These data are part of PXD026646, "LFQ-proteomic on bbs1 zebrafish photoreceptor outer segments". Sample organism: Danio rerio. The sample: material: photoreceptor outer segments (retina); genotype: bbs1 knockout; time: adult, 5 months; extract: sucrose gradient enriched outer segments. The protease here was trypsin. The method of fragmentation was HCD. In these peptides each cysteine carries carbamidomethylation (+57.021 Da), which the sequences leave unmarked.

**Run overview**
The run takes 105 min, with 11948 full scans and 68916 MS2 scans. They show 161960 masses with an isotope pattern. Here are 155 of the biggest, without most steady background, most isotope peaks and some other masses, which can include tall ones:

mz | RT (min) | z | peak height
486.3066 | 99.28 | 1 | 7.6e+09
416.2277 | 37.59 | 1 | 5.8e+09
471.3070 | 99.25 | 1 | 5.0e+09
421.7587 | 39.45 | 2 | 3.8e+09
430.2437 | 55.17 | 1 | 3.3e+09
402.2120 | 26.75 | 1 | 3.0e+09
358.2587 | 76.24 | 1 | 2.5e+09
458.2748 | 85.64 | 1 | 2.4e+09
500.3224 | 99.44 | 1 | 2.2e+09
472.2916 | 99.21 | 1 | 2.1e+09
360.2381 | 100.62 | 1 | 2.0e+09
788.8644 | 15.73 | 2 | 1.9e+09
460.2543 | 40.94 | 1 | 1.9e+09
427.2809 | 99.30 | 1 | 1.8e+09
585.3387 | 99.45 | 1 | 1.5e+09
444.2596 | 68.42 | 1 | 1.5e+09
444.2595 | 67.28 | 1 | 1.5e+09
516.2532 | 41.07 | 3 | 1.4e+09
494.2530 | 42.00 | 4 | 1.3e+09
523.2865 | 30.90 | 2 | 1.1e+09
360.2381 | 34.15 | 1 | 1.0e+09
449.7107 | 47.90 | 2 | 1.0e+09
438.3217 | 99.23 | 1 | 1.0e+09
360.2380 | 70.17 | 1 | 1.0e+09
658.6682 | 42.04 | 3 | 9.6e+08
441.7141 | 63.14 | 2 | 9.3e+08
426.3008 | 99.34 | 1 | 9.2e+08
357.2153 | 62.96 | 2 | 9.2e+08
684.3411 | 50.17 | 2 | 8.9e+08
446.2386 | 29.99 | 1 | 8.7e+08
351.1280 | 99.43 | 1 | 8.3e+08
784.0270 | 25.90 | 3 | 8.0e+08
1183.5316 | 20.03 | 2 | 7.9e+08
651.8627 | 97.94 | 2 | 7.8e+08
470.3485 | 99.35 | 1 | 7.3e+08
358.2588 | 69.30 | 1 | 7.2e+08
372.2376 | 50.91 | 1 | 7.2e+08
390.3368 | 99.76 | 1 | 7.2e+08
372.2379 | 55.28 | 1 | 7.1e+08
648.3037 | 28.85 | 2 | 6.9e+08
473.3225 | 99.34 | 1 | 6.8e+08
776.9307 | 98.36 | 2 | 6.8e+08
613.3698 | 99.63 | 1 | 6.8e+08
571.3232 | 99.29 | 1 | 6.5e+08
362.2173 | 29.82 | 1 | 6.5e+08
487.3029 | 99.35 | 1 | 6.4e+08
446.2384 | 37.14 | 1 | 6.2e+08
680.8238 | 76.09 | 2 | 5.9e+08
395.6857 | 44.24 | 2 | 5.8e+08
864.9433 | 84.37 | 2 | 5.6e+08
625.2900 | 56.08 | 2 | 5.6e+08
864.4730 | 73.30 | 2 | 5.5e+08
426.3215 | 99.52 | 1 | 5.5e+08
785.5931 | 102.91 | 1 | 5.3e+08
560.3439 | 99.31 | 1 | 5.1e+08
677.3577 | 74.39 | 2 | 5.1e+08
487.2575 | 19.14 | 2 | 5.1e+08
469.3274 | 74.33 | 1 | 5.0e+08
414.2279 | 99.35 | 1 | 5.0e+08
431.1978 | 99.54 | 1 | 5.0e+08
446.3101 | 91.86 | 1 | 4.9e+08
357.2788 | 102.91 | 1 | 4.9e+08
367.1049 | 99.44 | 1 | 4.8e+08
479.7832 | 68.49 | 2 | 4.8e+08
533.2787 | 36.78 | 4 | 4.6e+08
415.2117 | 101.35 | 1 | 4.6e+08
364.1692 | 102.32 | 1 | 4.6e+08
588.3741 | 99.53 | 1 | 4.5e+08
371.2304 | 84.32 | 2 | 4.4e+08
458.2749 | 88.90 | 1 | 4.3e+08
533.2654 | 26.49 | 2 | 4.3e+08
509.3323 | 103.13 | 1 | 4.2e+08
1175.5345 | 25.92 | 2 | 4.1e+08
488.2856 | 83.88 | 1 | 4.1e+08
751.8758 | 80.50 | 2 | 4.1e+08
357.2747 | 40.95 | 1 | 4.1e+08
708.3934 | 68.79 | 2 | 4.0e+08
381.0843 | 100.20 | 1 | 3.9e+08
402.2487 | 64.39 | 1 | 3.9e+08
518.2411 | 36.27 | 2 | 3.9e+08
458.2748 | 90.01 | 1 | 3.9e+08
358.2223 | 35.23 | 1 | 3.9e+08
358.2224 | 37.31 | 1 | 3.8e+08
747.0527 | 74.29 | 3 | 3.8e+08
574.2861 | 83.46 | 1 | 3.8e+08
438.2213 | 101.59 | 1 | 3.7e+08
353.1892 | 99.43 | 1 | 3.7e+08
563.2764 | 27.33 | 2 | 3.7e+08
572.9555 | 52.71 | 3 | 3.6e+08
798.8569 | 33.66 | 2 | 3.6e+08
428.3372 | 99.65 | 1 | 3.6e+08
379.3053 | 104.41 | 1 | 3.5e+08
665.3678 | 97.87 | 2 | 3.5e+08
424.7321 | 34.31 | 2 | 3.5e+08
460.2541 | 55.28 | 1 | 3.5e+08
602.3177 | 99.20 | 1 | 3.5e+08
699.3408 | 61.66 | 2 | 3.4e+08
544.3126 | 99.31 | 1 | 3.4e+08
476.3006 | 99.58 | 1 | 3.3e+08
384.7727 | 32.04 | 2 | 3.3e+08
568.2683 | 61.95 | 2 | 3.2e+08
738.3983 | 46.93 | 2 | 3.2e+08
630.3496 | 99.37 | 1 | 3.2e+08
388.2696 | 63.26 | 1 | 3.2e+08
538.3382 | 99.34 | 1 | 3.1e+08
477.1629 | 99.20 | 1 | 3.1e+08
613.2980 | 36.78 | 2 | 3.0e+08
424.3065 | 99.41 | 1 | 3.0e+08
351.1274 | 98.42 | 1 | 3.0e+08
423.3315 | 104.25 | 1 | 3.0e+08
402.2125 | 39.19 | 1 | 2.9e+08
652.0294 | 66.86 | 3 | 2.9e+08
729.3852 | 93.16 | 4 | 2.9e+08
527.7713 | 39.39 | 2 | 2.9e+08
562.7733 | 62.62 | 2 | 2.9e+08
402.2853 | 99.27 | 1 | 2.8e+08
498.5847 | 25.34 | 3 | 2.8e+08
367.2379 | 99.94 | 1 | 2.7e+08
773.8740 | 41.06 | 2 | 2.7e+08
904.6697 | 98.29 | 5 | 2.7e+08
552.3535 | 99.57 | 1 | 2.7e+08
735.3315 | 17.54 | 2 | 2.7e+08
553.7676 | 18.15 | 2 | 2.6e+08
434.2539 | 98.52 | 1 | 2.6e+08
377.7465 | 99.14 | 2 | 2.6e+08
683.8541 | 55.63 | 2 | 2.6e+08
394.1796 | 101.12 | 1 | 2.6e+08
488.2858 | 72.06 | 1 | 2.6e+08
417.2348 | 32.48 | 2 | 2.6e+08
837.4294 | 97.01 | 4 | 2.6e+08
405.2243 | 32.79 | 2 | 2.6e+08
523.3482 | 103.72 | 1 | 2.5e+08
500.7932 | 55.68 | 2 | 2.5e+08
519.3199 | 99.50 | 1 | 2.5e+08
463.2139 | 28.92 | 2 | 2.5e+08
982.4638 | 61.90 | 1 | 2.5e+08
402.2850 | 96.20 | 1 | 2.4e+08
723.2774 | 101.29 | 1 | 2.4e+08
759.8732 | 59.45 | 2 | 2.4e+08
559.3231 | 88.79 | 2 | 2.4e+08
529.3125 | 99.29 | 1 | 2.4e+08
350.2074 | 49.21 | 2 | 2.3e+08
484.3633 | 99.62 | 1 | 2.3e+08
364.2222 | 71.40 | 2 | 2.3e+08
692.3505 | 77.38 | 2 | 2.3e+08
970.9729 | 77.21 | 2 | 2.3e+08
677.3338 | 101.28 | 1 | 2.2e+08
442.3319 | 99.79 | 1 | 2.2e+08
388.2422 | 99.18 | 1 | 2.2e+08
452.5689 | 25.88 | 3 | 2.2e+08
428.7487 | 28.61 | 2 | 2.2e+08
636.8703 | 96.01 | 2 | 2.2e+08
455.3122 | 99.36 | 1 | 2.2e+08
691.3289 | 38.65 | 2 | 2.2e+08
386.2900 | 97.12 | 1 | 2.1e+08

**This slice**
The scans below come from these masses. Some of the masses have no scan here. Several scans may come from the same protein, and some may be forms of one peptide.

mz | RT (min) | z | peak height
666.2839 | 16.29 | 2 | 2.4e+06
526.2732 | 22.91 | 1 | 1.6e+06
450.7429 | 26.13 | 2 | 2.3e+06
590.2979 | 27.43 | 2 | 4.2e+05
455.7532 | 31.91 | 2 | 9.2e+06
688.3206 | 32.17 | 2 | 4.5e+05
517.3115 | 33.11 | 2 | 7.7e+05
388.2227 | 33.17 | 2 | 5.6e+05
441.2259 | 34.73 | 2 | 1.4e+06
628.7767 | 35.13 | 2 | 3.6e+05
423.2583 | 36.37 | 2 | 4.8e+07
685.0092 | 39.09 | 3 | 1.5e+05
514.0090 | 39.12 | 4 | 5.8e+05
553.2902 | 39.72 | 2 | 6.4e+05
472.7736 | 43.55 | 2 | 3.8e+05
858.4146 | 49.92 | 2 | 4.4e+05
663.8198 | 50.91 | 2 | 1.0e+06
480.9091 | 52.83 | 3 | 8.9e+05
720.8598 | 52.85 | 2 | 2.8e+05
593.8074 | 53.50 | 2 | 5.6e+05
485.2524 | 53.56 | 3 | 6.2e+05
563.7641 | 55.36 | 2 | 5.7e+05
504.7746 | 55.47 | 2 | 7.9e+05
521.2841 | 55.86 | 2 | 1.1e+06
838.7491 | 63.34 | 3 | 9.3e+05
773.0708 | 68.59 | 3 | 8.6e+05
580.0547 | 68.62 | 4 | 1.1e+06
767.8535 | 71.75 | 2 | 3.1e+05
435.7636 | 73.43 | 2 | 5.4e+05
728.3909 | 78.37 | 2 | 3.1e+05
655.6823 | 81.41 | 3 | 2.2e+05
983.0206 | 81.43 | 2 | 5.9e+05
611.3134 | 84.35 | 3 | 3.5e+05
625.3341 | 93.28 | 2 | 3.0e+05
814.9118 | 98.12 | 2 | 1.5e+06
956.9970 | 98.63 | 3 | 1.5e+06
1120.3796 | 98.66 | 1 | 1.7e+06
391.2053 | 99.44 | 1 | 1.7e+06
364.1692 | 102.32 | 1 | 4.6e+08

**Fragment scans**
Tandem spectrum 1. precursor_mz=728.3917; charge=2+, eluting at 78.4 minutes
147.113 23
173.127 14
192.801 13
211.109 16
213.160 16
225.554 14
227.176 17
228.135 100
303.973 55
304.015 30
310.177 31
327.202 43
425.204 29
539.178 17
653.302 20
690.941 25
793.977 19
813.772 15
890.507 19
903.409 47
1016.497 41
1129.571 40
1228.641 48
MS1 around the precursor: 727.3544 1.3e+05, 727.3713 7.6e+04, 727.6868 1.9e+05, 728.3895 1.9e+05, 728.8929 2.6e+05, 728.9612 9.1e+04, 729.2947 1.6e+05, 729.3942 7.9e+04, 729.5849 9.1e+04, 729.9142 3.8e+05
Assignments: 147.11 y1 | 211.11 b2-NH3 | 213.16 int VL | 227.18 int LI | 228.14 b2 | 310.18 b3-NH3 | 327.20 b3 | 425.20 y3 | 903.41 y7 | 1016.50 y8 | 1129.57 y9 | 1228.64 y10
ID: VQVLITVYDYDK (99%)

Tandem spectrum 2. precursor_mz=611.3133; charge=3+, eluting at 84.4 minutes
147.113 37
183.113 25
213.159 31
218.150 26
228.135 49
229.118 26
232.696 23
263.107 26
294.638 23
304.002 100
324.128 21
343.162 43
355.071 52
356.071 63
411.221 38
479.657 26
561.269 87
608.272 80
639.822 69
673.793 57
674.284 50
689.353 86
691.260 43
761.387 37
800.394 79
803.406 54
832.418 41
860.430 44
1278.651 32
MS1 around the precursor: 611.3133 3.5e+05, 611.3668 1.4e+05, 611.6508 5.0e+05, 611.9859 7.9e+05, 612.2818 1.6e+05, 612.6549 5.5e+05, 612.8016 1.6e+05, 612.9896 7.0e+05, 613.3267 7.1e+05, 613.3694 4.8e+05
Assignments: 147.11 y1 | 218.15 y2 | 561.27 y5 | 761.39 y7 | 800.39 b7 | 832.42 y8
ID: YHLSGLELSASLPDMAK (90%)

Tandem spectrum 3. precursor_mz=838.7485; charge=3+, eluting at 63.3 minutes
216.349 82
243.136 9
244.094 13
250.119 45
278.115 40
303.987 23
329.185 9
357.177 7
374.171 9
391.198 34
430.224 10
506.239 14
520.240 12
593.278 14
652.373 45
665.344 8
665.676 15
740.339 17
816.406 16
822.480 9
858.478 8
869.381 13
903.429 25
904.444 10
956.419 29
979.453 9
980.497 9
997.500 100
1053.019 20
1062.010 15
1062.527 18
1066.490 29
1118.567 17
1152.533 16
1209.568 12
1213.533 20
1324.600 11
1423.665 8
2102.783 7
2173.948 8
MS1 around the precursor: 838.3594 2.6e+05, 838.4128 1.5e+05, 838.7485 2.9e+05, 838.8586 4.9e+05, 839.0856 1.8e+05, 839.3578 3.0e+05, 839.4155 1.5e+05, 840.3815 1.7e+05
Assignments: 250.12 a2 | 278.12 b2 | 357.18 int DLQ | 374.17 b3-NH3 | 391.20 b3 | 520.24 b4 | 997.50 y20²⁺ | 1053.02 y21-H2O²⁺ | 1118.57 y22²⁺
ID: NYIEPGNDLQLDEDRGPAGGVVGK at M+1 (60%)

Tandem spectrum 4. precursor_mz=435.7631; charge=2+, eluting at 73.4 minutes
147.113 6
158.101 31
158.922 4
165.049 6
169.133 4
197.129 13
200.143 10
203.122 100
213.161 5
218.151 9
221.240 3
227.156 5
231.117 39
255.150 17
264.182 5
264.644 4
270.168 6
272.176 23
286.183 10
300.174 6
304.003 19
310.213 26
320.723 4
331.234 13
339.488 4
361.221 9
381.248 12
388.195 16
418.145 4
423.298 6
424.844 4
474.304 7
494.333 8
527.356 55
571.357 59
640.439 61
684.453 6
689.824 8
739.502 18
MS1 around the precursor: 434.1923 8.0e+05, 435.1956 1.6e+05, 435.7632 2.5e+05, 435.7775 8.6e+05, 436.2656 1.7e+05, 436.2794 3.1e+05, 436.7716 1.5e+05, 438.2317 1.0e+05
Assignments: 272.18 a2 | 286.18 y5²⁺ | 300.17 b2 | 361.22 y3 | 474.30 y4 | 571.36 y5 | 684.45 y6
ID: WLPLSVR (95%)

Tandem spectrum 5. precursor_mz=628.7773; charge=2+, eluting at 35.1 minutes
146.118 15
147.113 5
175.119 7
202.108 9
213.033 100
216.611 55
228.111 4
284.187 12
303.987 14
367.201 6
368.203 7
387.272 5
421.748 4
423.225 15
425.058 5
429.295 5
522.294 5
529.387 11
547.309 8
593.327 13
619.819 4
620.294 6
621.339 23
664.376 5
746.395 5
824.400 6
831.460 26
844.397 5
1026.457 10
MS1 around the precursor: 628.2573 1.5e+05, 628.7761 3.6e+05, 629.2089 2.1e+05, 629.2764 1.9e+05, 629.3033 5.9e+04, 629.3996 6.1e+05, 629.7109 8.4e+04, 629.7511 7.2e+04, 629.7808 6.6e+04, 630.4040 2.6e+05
Assignments: 147.11 y1 | 423.23 y3 | 522.29 y4 | 593.33 y5 | 824.40 y7 | 1026.46 y9
ID: ETSDCAAVFEK (90%)

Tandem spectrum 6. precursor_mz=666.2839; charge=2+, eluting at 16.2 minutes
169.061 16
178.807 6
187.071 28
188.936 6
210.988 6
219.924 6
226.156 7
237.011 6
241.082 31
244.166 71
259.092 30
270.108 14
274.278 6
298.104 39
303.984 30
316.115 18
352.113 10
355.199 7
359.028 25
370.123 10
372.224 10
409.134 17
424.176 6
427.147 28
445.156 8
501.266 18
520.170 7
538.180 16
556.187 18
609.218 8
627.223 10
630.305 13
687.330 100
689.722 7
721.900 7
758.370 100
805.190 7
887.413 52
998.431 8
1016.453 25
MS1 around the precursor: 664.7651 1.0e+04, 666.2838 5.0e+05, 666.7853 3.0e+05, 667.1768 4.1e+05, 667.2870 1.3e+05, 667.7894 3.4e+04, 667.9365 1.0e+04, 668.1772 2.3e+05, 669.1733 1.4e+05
Assignments: 169.06 b2-H2O | 187.07 b2 | 226.16 y2-H2O | 241.08 int EE-H2O | 244.17 y2 | 259.09 int EE | 298.10 b3-H2O | 316.12 b3 | 355.20 y3-NH3 | 372.22 y3 | 427.15 b4-H2O | 445.16 b4 | 501.27 y4 | 556.19 b5-H2O | 627.22 b6-H2O | 630.31 y5 | 687.33 y6 | 758.37 y7 | 887.41 y8 | 1016.45 y9
ID: EGEEEAGEEQPK (99%)

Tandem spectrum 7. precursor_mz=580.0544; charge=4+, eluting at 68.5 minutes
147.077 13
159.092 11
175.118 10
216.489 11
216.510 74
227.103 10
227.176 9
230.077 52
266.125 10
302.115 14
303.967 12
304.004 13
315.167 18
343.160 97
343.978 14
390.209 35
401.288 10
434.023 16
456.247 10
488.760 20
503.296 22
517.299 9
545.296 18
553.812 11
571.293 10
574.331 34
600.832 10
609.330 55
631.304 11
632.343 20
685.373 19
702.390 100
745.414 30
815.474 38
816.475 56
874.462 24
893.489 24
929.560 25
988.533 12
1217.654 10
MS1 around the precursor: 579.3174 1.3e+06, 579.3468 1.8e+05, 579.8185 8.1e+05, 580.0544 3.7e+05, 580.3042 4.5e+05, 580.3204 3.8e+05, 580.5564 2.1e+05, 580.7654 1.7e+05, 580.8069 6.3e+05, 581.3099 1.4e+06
Assignments: 159.09 immonium W | 488.76 b8²⁺ | 517.30 y5 | 545.30 b9²⁺ | 609.33 b10²⁺ | 745.41 y7 | 874.46 y8 | 1217.65 b10
ID: RPVAQWHTLQPEEEVDAALK (90%)
Looks chimeric with: NDLIQALSQR/2 at m/z 579.32, with 175.12 y1 | 230.08 b2 | 343.16 b3 | 390.21 y3 | 456.25 b4 | 503.30 y4 | 574.33 y5 | 702.39 y6 | 815.47 y7

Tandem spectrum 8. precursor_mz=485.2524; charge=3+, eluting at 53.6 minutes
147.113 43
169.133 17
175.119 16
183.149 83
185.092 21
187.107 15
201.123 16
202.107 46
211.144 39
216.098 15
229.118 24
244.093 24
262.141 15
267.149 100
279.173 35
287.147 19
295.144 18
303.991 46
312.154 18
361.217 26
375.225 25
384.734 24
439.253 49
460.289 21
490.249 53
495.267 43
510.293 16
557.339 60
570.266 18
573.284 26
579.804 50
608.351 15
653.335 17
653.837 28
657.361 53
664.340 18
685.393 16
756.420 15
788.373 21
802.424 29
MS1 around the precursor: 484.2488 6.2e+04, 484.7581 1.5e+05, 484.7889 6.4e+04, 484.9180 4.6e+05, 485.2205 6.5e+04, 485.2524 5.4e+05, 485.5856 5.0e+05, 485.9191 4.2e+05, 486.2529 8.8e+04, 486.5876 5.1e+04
Assignments: 147.11 y1 | 267.15 a2 | 295.14 b2 | 495.27 y4 | 579.80 y10²⁺ | 608.35 y5 | 653.34 y11²⁺ | 653.84 y11²⁺ iso1 | 802.42 y7
ID: FFNELGHLPNHK at M+1 (99%)

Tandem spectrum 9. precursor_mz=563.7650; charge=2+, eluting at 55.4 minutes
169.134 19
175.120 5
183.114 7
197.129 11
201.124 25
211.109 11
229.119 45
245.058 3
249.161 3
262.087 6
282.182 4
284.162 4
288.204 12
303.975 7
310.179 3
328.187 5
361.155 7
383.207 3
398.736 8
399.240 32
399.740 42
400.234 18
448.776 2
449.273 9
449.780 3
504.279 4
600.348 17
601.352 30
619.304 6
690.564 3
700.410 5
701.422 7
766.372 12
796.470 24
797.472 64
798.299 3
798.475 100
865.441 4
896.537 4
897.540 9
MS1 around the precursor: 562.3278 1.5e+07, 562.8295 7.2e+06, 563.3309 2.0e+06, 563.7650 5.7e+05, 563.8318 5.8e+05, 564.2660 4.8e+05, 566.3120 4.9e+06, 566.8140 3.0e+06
Assignments: 175.12 y1 | 245.06 b2-NH3 | 262.09 b2 | 288.20 y2 | 361.16 b3 | 504.28 y4 | 619.30 y5 | 766.37 y6 | 865.44 y7
ID: M(+15.99)NVFDTDLR (90%)
Looks chimeric with: EVVPVSIPQR/2 at m/z 562.33, with 229.12 b2 | 328.19 b3 | 400.23 y3 | 600.35 y5 | 796.47 y7

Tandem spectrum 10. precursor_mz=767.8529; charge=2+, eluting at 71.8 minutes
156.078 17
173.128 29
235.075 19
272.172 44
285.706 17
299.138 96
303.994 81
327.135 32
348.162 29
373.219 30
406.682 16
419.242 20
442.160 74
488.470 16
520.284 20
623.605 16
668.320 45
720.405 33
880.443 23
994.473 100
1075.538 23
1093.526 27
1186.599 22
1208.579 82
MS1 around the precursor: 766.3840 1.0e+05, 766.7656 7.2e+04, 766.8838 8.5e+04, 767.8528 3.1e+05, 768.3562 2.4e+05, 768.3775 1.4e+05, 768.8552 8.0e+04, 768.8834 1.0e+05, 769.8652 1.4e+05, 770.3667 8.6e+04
Assignments: 272.17 y2 | 299.14 a2 | 327.14 b2 | 373.22 y3 | 442.16 b3 | 520.28 y4 | 720.41 y6 | 880.44 y7 | 994.47 y8 | 1075.54 y9-H2O | 1093.53 y9 | 1208.58 y10
ID: YYDVNCSLFTPR (99%)

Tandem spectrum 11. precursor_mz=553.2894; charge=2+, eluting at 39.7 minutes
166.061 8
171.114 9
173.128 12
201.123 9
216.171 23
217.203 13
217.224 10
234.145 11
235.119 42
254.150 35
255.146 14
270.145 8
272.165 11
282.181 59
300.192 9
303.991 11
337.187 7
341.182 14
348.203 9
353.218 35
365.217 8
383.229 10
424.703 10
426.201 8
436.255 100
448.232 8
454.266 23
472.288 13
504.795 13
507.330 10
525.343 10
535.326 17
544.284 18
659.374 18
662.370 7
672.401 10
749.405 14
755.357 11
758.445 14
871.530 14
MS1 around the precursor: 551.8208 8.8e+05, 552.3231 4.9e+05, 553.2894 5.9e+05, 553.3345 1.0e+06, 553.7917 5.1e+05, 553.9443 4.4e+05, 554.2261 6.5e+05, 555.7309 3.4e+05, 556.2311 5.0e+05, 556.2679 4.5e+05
Assignments: 234.15 y2 | 272.17 y5-H2O²⁺ | 426.20 b4-H2O | 448.23 y4 | 544.28 parent-H2O²⁺ | 662.37 y6 | 749.41 y7 | 755.36 b7-H2O
ID: QDLSTLDVSK (90%)

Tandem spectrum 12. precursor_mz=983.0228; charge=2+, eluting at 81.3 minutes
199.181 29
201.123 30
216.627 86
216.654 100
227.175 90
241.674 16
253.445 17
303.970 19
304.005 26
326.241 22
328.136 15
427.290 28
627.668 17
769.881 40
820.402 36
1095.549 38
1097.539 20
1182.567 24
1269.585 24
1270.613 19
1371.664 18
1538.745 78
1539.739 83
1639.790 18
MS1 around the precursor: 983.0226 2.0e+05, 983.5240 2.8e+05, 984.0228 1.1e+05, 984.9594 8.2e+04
Assignments: 199.18 a2 | 201.12 int VT | 227.18 b2 | 326.24 b3 | 427.29 b4 | 769.88 y15²⁺ | 820.40 y16²⁺ | 1095.55 y10 | 1182.57 y11 | 1538.75 y15 | 1539.74 y15 iso1 | 1639.79 y16
ID: IIVTPATSSPDFAGVSFQK (90%)

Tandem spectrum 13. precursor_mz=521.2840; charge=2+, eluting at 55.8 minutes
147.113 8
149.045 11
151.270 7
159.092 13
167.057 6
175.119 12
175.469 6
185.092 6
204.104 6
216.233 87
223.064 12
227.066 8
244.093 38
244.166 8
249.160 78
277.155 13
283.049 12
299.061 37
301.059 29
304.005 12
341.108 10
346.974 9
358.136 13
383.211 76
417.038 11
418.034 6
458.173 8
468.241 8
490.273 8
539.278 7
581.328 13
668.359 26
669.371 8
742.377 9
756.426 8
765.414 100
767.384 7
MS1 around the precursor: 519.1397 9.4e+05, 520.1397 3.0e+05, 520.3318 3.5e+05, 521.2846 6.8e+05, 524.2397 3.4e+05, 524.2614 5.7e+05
Assignments: 147.11 y1 | 185.09 int PS | 249.16 a2 | 277.16 b2 | 383.21 y7²⁺ | 468.24 y4 | 581.33 y5 | 668.36 y6 | 765.41 y7
ID: YLPSLGYTK (99%)

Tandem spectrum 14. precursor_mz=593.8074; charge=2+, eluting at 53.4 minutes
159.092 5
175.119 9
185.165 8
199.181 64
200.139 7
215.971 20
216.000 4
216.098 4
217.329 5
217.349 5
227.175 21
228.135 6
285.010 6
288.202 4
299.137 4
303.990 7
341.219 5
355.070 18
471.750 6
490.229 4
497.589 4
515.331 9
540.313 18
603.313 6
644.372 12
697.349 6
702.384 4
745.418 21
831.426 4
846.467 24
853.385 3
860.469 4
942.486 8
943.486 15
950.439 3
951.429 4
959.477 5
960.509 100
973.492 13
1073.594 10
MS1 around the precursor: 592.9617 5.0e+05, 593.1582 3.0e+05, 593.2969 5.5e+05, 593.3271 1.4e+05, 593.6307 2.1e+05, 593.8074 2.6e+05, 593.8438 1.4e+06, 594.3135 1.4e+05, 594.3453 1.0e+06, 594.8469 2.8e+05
Assignments: 175.12 y1 | 200.14 a2 | 228.14 b2 | 490.23 y4 | 603.31 y5 | 702.38 y6 | 831.43 y7 | 959.48 y8
ID: NLQEVLGEER (90%)

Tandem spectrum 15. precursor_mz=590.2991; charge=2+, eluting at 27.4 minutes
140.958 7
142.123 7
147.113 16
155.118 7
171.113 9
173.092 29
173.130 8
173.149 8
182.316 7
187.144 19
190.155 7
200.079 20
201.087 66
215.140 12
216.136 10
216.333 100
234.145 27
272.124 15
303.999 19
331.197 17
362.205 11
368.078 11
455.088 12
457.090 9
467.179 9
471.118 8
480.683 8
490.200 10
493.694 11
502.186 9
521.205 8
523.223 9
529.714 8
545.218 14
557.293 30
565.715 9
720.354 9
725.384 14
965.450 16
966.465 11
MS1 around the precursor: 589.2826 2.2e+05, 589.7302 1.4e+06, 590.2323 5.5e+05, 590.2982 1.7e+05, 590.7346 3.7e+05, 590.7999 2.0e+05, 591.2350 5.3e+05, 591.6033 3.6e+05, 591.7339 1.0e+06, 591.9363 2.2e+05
Assignments: 147.11 y1 | 187.14 a2 | 215.14 b2 | 216.14 y2-H2O | 234.15 y2 | 331.20 y3 | 557.29 y5 | 720.35 b7 | 965.45 y9
ID: LTSSAYPEPSK (99%)

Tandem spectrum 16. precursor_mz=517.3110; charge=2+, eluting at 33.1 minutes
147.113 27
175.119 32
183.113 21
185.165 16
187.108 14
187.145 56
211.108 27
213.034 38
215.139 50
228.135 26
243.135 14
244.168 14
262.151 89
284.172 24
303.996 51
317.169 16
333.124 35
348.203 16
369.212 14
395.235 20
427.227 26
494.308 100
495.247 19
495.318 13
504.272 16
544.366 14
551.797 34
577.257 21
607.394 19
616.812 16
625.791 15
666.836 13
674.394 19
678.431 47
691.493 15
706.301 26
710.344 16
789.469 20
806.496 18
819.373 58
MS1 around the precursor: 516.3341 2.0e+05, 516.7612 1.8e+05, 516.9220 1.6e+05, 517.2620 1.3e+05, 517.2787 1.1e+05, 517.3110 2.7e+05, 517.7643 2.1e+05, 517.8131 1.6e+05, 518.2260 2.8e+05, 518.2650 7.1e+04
Assignments: 147.11 y1 | 211.11 b2-NH3 | 228.14 b2 | 284.17 y2 | 348.20 int PLH | 395.24 y7-NH3²⁺ | 427.23 b4 | 494.31 y4 | 607.39 y5 | 678.43 y6 | 789.47 y7-NH3 | 806.50 y7
ID: LNQAIPLHK (99%)

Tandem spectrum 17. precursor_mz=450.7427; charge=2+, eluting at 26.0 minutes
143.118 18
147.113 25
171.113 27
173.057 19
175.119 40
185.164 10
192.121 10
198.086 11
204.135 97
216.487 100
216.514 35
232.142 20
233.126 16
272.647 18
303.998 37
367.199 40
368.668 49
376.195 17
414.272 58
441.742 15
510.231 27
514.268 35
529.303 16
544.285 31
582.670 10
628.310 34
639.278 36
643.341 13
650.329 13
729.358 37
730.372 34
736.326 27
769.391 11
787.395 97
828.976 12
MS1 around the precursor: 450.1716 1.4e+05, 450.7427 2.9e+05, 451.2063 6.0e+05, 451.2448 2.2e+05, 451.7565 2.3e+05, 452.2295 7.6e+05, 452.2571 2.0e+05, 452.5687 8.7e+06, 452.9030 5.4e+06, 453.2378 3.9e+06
Assignments: 143.12 a2 | 147.11 y1 | 171.11 b2 | 204.14 y2 | 414.27 y4 | 441.74 parent-H2O²⁺ | 529.30 y5 | 643.34 y6 | 730.37 y7 | 769.39 y8-H2O | 787.40 y8
ID: LGSNDPIGK (99%)
Looks chimeric with: GDTNFYGK/2 at m/z 451.21, with 173.06 b2 | 367.20 y3 | 514.27 y4 | 628.31 y5 | 729.36 y6

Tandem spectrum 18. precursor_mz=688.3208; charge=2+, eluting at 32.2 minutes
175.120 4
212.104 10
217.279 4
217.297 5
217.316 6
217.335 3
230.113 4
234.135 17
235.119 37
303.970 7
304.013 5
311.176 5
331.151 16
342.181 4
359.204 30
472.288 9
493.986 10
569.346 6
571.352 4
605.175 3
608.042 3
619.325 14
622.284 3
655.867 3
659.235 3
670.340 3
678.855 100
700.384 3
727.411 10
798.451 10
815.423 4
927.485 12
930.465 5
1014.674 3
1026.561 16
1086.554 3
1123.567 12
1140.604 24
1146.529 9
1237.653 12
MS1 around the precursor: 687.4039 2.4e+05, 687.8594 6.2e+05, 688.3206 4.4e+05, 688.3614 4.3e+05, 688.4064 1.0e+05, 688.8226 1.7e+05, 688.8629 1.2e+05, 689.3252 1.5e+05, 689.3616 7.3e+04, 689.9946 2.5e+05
Assignments: 175.12 y1 | 212.10 b2-H2O | 230.11 b2 | 342.18 y3-NH3 | 359.20 y3 | 472.29 y4 | 571.35 y5 | 815.42 y7 | 930.47 y8 | 1146.53 y10
ID: QTTDDDEVIPSR (99%)

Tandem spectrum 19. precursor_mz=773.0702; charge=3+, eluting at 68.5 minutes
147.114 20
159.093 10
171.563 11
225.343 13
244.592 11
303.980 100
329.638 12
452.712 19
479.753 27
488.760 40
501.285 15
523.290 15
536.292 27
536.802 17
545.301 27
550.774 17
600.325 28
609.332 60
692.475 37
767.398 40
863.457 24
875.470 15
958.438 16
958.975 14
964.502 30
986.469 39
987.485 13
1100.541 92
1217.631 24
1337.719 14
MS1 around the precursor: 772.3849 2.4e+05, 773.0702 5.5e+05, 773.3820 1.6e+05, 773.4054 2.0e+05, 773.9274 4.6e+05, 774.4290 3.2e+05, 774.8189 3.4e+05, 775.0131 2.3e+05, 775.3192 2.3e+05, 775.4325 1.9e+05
The same neutral mass as scan 7, in a different charge state and at about the same time. The peaks in common include that scan's b8²⁺, b9²⁺, b10 and b10²⁺.
Assignments: 147.11 y1 | 159.09 immonium W | 479.75 b8-H2O²⁺ | 488.76 b8²⁺ | 536.29 b9-H2O²⁺ | 545.30 b9²⁺ | 550.77 y10²⁺ | 600.33 b10-H2O²⁺ | 609.33 b10²⁺ | 767.40 parent-NH3³⁺ | 875.47 b7 | 986.47 y9-NH3 | 1100.54 y10 | 1217.63 b10
ID: RPVAQWHTLQPEEEVDAALK (90%)

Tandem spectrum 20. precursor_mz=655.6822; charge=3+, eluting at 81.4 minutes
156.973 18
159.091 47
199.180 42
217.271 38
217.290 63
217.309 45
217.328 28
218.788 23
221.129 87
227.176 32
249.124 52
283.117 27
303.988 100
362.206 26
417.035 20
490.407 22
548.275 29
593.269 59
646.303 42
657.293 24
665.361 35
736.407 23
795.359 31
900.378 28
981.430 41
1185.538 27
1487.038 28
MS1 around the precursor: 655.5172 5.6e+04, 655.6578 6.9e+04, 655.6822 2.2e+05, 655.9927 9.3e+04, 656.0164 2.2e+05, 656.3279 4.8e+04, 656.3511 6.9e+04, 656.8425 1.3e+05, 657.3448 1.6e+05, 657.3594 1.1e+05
Assignments: 199.18 a2 | 227.18 b2 | 548.28 y10²⁺ | 665.36 y6 | 736.41 y7
ID: IIVTPATSSPDFAGVSFQK (60%)

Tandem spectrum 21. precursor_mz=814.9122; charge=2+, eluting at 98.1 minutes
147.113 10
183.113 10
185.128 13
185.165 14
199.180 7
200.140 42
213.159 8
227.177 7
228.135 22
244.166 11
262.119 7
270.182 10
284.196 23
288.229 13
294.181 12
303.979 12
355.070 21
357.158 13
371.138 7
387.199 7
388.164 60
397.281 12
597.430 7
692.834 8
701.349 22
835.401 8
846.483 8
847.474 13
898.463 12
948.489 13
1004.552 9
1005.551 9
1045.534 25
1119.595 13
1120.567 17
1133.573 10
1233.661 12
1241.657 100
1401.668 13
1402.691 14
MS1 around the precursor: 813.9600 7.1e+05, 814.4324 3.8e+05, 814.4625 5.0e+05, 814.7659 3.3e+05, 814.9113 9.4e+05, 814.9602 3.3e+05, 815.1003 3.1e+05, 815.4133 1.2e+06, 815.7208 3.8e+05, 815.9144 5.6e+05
Assignments: 147.11 y1 | 200.14 a2 | 228.14 b2 | 262.12 int FN | 294.18 y2 | 357.16 int CPV | 371.14 b3-NH3 | 388.16 b3 | 692.83 y11-NH3²⁺ | 701.35 y11²⁺ | 898.46 y7 | 1045.53 y8 | 1241.66 y10 | 1401.67 y11
ID: NLCPVFNETFIFK (99%)

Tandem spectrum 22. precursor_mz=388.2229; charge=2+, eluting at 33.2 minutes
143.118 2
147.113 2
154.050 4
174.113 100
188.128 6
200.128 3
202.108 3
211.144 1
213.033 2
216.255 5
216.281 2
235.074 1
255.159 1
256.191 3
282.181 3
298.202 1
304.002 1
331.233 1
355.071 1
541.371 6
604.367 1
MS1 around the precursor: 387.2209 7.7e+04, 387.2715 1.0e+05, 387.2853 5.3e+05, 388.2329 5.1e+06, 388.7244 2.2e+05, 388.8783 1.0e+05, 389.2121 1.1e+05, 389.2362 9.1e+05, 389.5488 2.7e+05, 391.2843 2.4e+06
Assignments: 147.11 y1 | 235.07 b2 | 331.23 y3 | 541.37 y5
ID: SM(+15.99)PLALK (90%)

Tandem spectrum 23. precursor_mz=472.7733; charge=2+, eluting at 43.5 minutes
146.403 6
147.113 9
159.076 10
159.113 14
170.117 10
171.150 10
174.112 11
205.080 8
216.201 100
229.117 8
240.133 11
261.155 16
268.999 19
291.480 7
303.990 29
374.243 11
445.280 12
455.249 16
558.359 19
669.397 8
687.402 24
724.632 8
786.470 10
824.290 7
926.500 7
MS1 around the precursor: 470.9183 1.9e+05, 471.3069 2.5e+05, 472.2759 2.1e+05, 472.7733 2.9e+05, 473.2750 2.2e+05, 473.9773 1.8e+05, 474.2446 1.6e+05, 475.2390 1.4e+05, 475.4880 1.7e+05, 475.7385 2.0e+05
Assignments: 147.11 y1 | 159.08 b2 | 240.13 b3-H2O | 261.16 y2 | 374.24 y3 | 445.28 y4 | 558.36 y5 | 669.40 y6-H2O | 687.40 y6 | 786.47 y7
ID: ASVELALNK (99%)

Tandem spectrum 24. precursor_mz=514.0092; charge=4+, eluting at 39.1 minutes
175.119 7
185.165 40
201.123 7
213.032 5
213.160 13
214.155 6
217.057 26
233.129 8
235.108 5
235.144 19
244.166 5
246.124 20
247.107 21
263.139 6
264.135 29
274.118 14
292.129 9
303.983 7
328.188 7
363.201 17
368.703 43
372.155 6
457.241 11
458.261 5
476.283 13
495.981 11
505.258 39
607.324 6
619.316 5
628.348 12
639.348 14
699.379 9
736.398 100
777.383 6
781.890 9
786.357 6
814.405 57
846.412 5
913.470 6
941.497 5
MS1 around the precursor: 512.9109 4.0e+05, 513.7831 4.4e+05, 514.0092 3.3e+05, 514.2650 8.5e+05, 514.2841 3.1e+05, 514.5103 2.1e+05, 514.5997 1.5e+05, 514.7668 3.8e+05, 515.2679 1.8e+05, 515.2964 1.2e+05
Assignments: 235.14 a2 | 244.17 y2 | 263.14 b2 | 607.32 y11²⁺ | 781.89 y14²⁺ | 846.41 y15²⁺ | 941.50 y8
ID: VYVEGYESGKPDDELKPK (90%)

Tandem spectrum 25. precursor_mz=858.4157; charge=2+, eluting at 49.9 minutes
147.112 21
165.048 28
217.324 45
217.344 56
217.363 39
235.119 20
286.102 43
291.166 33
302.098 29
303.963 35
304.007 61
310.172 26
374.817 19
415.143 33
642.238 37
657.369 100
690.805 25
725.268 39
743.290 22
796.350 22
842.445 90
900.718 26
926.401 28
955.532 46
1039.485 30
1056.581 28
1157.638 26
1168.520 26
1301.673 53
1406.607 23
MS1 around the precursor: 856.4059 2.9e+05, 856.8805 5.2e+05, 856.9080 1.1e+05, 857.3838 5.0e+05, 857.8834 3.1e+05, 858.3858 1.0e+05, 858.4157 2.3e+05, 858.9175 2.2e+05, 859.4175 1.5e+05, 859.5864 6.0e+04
Assignments: 147.11 y1 | 235.12 int PH | 286.10 b3 | 302.10 int GDE | 310.17 y2 | 415.14 b4 | 642.24 b7-H2O | 657.37 y5 | 743.29 b8-H2O | 842.45 y7 | 955.53 y8 | 1056.58 y9 | 1157.64 y10 | 1301.67 y12
ID: (+42.01)-AGDESGTTLGQPHLYK (99%)

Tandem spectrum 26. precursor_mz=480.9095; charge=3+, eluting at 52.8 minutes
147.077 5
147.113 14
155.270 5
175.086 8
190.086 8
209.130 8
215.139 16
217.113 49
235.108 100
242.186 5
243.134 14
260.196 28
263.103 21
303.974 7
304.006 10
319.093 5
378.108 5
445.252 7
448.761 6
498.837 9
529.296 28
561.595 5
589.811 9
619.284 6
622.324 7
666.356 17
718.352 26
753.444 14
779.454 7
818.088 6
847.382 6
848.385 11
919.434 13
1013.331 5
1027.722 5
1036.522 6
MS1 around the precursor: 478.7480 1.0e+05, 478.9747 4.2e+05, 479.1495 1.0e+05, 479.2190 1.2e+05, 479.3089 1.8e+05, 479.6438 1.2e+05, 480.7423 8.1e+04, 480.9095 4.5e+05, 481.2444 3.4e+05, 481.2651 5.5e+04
Assignments: 147.11 y1 | 235.11 a2 | 242.19 y2-H2O | 260.20 y2 | 263.10 b2 | 445.25 y8-H2O²⁺ | 529.30 y5 | 589.81 y11²⁺ | 666.36 y6
ID: DFAAEQIHPGDLK (99%)

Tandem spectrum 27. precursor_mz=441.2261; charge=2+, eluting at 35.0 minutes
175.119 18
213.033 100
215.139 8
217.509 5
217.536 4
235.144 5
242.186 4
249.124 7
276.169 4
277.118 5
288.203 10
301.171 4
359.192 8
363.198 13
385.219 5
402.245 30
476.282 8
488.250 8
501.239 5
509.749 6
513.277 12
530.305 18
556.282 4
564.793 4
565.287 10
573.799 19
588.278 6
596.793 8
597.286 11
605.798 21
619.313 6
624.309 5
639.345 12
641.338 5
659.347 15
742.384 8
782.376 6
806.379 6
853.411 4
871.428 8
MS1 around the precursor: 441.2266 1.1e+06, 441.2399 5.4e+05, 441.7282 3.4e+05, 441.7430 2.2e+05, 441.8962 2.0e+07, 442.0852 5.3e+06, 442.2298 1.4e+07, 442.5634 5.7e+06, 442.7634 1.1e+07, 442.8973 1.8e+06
Assignments: 235.14 a2 | 359.19 y3 | 619.31 y5 | 782.38 y6
ID: VYM(+15.99)LPDK (75%)
Looks chimeric with: IKFEM(+15.99)EQNLR/3 at m/z 441.90, with 175.12 y1 | 242.19 b2 | 288.20 y2 | 402.25 y3 | 530.31 y4 | 659.35 y5 | 806.38 y6

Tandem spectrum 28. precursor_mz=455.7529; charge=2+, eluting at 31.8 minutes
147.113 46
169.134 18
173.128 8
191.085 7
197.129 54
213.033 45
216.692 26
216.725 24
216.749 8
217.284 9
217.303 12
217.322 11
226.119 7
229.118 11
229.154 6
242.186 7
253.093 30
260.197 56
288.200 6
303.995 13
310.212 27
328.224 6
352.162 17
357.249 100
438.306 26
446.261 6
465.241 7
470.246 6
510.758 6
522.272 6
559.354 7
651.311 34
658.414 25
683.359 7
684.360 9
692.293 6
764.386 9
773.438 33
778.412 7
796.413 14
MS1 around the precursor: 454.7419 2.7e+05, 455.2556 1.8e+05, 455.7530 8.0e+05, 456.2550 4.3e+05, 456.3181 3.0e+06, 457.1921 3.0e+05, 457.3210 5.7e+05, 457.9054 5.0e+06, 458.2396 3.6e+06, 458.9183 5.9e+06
Assignments: 147.11 y1 | 242.19 y2-H2O | 253.09 b2 | 260.20 y2 | 352.16 b3 | 446.26 y4 | 465.24 b4 | 522.27 b5 | 651.31 b6 | 658.41 y6 | 773.44 y7
ID: HDVIGEIK (99%)

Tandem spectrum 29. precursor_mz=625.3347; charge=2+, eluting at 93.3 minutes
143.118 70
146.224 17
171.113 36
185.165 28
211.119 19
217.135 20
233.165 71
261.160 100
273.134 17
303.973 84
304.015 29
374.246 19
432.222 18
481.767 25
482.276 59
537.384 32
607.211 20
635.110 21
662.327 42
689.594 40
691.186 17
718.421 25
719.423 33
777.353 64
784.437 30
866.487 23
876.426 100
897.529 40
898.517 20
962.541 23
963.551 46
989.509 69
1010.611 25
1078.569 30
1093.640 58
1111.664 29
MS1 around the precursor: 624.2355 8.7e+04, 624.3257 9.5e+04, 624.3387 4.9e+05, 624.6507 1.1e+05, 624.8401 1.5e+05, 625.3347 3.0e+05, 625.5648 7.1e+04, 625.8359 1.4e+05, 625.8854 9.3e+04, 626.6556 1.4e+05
Assignments: 233.17 a2 | 261.16 b2 | 374.25 b3 | 432.22 y4 | 662.33 y6 | 777.35 y7 | 876.43 y8 | 989.51 y9
ID: LFIVDMVAGER (99%)

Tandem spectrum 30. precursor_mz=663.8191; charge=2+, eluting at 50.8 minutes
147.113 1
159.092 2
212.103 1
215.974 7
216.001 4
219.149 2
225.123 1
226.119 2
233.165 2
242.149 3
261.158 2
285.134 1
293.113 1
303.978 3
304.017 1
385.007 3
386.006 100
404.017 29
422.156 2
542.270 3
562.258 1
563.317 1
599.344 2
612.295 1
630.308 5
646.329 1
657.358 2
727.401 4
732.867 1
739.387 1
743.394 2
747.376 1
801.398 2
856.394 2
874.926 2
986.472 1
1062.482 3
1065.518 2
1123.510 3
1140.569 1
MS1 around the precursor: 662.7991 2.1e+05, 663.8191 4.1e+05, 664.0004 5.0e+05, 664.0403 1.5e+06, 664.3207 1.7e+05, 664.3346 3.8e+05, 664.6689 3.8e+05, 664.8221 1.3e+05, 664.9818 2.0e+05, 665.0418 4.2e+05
Assignments: 147.11 y1 | 159.09 immonium W | 542.27 y10²⁺ | 562.26 y11-NH3²⁺ | 612.30 y6-H2O | 630.31 y6 | 743.39 y7 | 986.47 y9 | 1065.52 y10-H2O | 1123.51 b10 | 1140.57 y11
ID: WGPNELPAEEGK (90%)

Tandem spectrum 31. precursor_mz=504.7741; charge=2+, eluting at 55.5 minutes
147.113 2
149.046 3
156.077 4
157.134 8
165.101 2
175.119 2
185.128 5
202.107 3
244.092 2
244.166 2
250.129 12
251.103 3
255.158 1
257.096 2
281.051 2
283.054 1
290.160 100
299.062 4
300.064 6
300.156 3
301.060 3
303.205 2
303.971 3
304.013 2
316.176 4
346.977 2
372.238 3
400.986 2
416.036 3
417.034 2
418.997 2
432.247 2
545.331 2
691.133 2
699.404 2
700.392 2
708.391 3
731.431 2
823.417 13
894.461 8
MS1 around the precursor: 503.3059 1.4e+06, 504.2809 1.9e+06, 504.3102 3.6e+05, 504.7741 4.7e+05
Assignments: 147.11 y1 | 157.13 a2 | 185.13 b2 | 300.16 b3 | 303.21 y3 | 432.25 y4 | 545.33 y5 | 708.39 y6 | 823.42 y7 | 894.46 y8
ID: LADYLEGVK at M+1 (99%)

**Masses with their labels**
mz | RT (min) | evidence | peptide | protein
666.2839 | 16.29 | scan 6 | EGEEEAGEEQPK | syt5a
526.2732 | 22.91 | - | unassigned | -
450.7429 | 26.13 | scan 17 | LGSNDPIGK | syt5a
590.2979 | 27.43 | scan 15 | LTSSAYPEPSK | yars1
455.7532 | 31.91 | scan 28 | HDVIGEIK | syt5a
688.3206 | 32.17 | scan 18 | QTTDDDEVIPSR | yars1
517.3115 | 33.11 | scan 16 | LNQAIPLHK | btbd17b
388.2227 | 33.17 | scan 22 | SM(+15.99)PLALK | coa7
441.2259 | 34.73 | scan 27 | VYM(+15.99)LPDK (uncertain) | syt5a, if the peptide is right
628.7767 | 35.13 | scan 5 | ETSDCAAVFEK | btbd17b
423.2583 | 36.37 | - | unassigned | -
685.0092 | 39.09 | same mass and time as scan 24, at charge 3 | VYVEGYESGKPDDELKPK | yars1
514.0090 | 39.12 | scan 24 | VYVEGYESGKPDDELKPK | yars1
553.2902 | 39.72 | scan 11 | QDLSTLDVSK | eif2s3
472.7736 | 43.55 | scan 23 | ASVELALNK | yars1
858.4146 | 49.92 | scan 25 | (+42.01)-AGDESGTTLGQPHLYK | eif2s3
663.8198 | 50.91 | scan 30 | WGPNELPAEEGK | si:dkey-28b4.8
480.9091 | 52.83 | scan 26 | DFAAEQIHPGDLK | yars1
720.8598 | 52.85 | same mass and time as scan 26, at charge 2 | DFAAEQIHPGDLK | yars1
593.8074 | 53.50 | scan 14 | NLQEVLGEER | yars1
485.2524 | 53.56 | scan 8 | FFNELGHLPNHK at M+1 | syt5a
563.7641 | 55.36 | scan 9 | M(+15.99)NVFDTDLR | si:dkey-28b4.8
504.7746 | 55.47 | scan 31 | LADYLEGVK at M+1 | coa7
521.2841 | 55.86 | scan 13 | YLPSLGYTK | yars1
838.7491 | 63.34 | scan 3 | NYIEPGNDLQLDEDRGPAGGVVGK at M+1 (uncertain) | si:dkey-28b4.8, if the peptide is right
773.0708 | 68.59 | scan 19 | RPVAQWHTLQPEEEVDAALK | syt5a
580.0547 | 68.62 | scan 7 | RPVAQWHTLQPEEEVDAALK | syt5a
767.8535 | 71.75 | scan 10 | YYDVNCSLFTPR | btbd17b
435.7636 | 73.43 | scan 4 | WLPLSVR | btbd17b
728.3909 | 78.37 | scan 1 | VQVLITVYDYDK | syt5a
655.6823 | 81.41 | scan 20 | IIVTPATSSPDFAGVSFQK (uncertain) | btbd17b, if the peptide is right
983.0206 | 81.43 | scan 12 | IIVTPATSSPDFAGVSFQK | btbd17b
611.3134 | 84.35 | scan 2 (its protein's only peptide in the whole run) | YHLSGLELSASLPDMAK | lamp1b (rests on one peptide)
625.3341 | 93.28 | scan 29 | LFIVDMVAGER | si:dkey-28b4.8
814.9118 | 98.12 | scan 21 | NLCPVFNETFIFK | syt5a
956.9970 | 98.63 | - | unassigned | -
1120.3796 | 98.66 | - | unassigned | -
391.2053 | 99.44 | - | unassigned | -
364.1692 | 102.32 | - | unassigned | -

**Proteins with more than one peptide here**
- Scans 1, 6, 7, 8, 17, 19, 21 and 28: 7 peptides of Synaptotagmin Va (syt5a, A0A8M1NEH4). These scans cover residues 44-55, 108-119, 189-201, 225-232, 343-363 and 387-406 of its 410 residues. Scan 27 may belong here too.
- Scans 4, 5, 10, 12 and 16: 5 peptides of BTB/POZ domain-containing protein 17 isoform X1 (btbd17b, A0AB40E4N9). These scans cover residues 145-155, 169-177, 342-353, 403-409 and 430-448 of its 515 residues. Scan 20 may belong here too.
- Scans 9, 29 and 30: 3 peptides of Calcium-transporting ATPase (si:dkey-28b4.8, F1Q7N8). These scans cover residues 36-47, 366-376 and 452-460 of its 1056 residues. Scan 3 may belong here too.
- Scans 11 and 25: 2 peptides of Eukaryotic translation initiation factor 2 subunit 3 (eif2s3, F1QGW6). These scans cover residues 2-27 of its 472 residues.
- Scans 13, 14, 15, 18, 23, 24 and 26: 7 peptides of Tyrosine--tRNA ligase, cytoplasmic (yars1, Q6TGS6). These scans cover residues 17-26, 198-206, 298-319, 336-346, 357-368 and 468-485 of its 529 residues.
- Scans 22 and 31: 2 peptides of Cytochrome c oxidase assembly factor 7 (coa7, Q5TYQ3). These scans cover residues 40-48 and 166-172 of its 229 residues.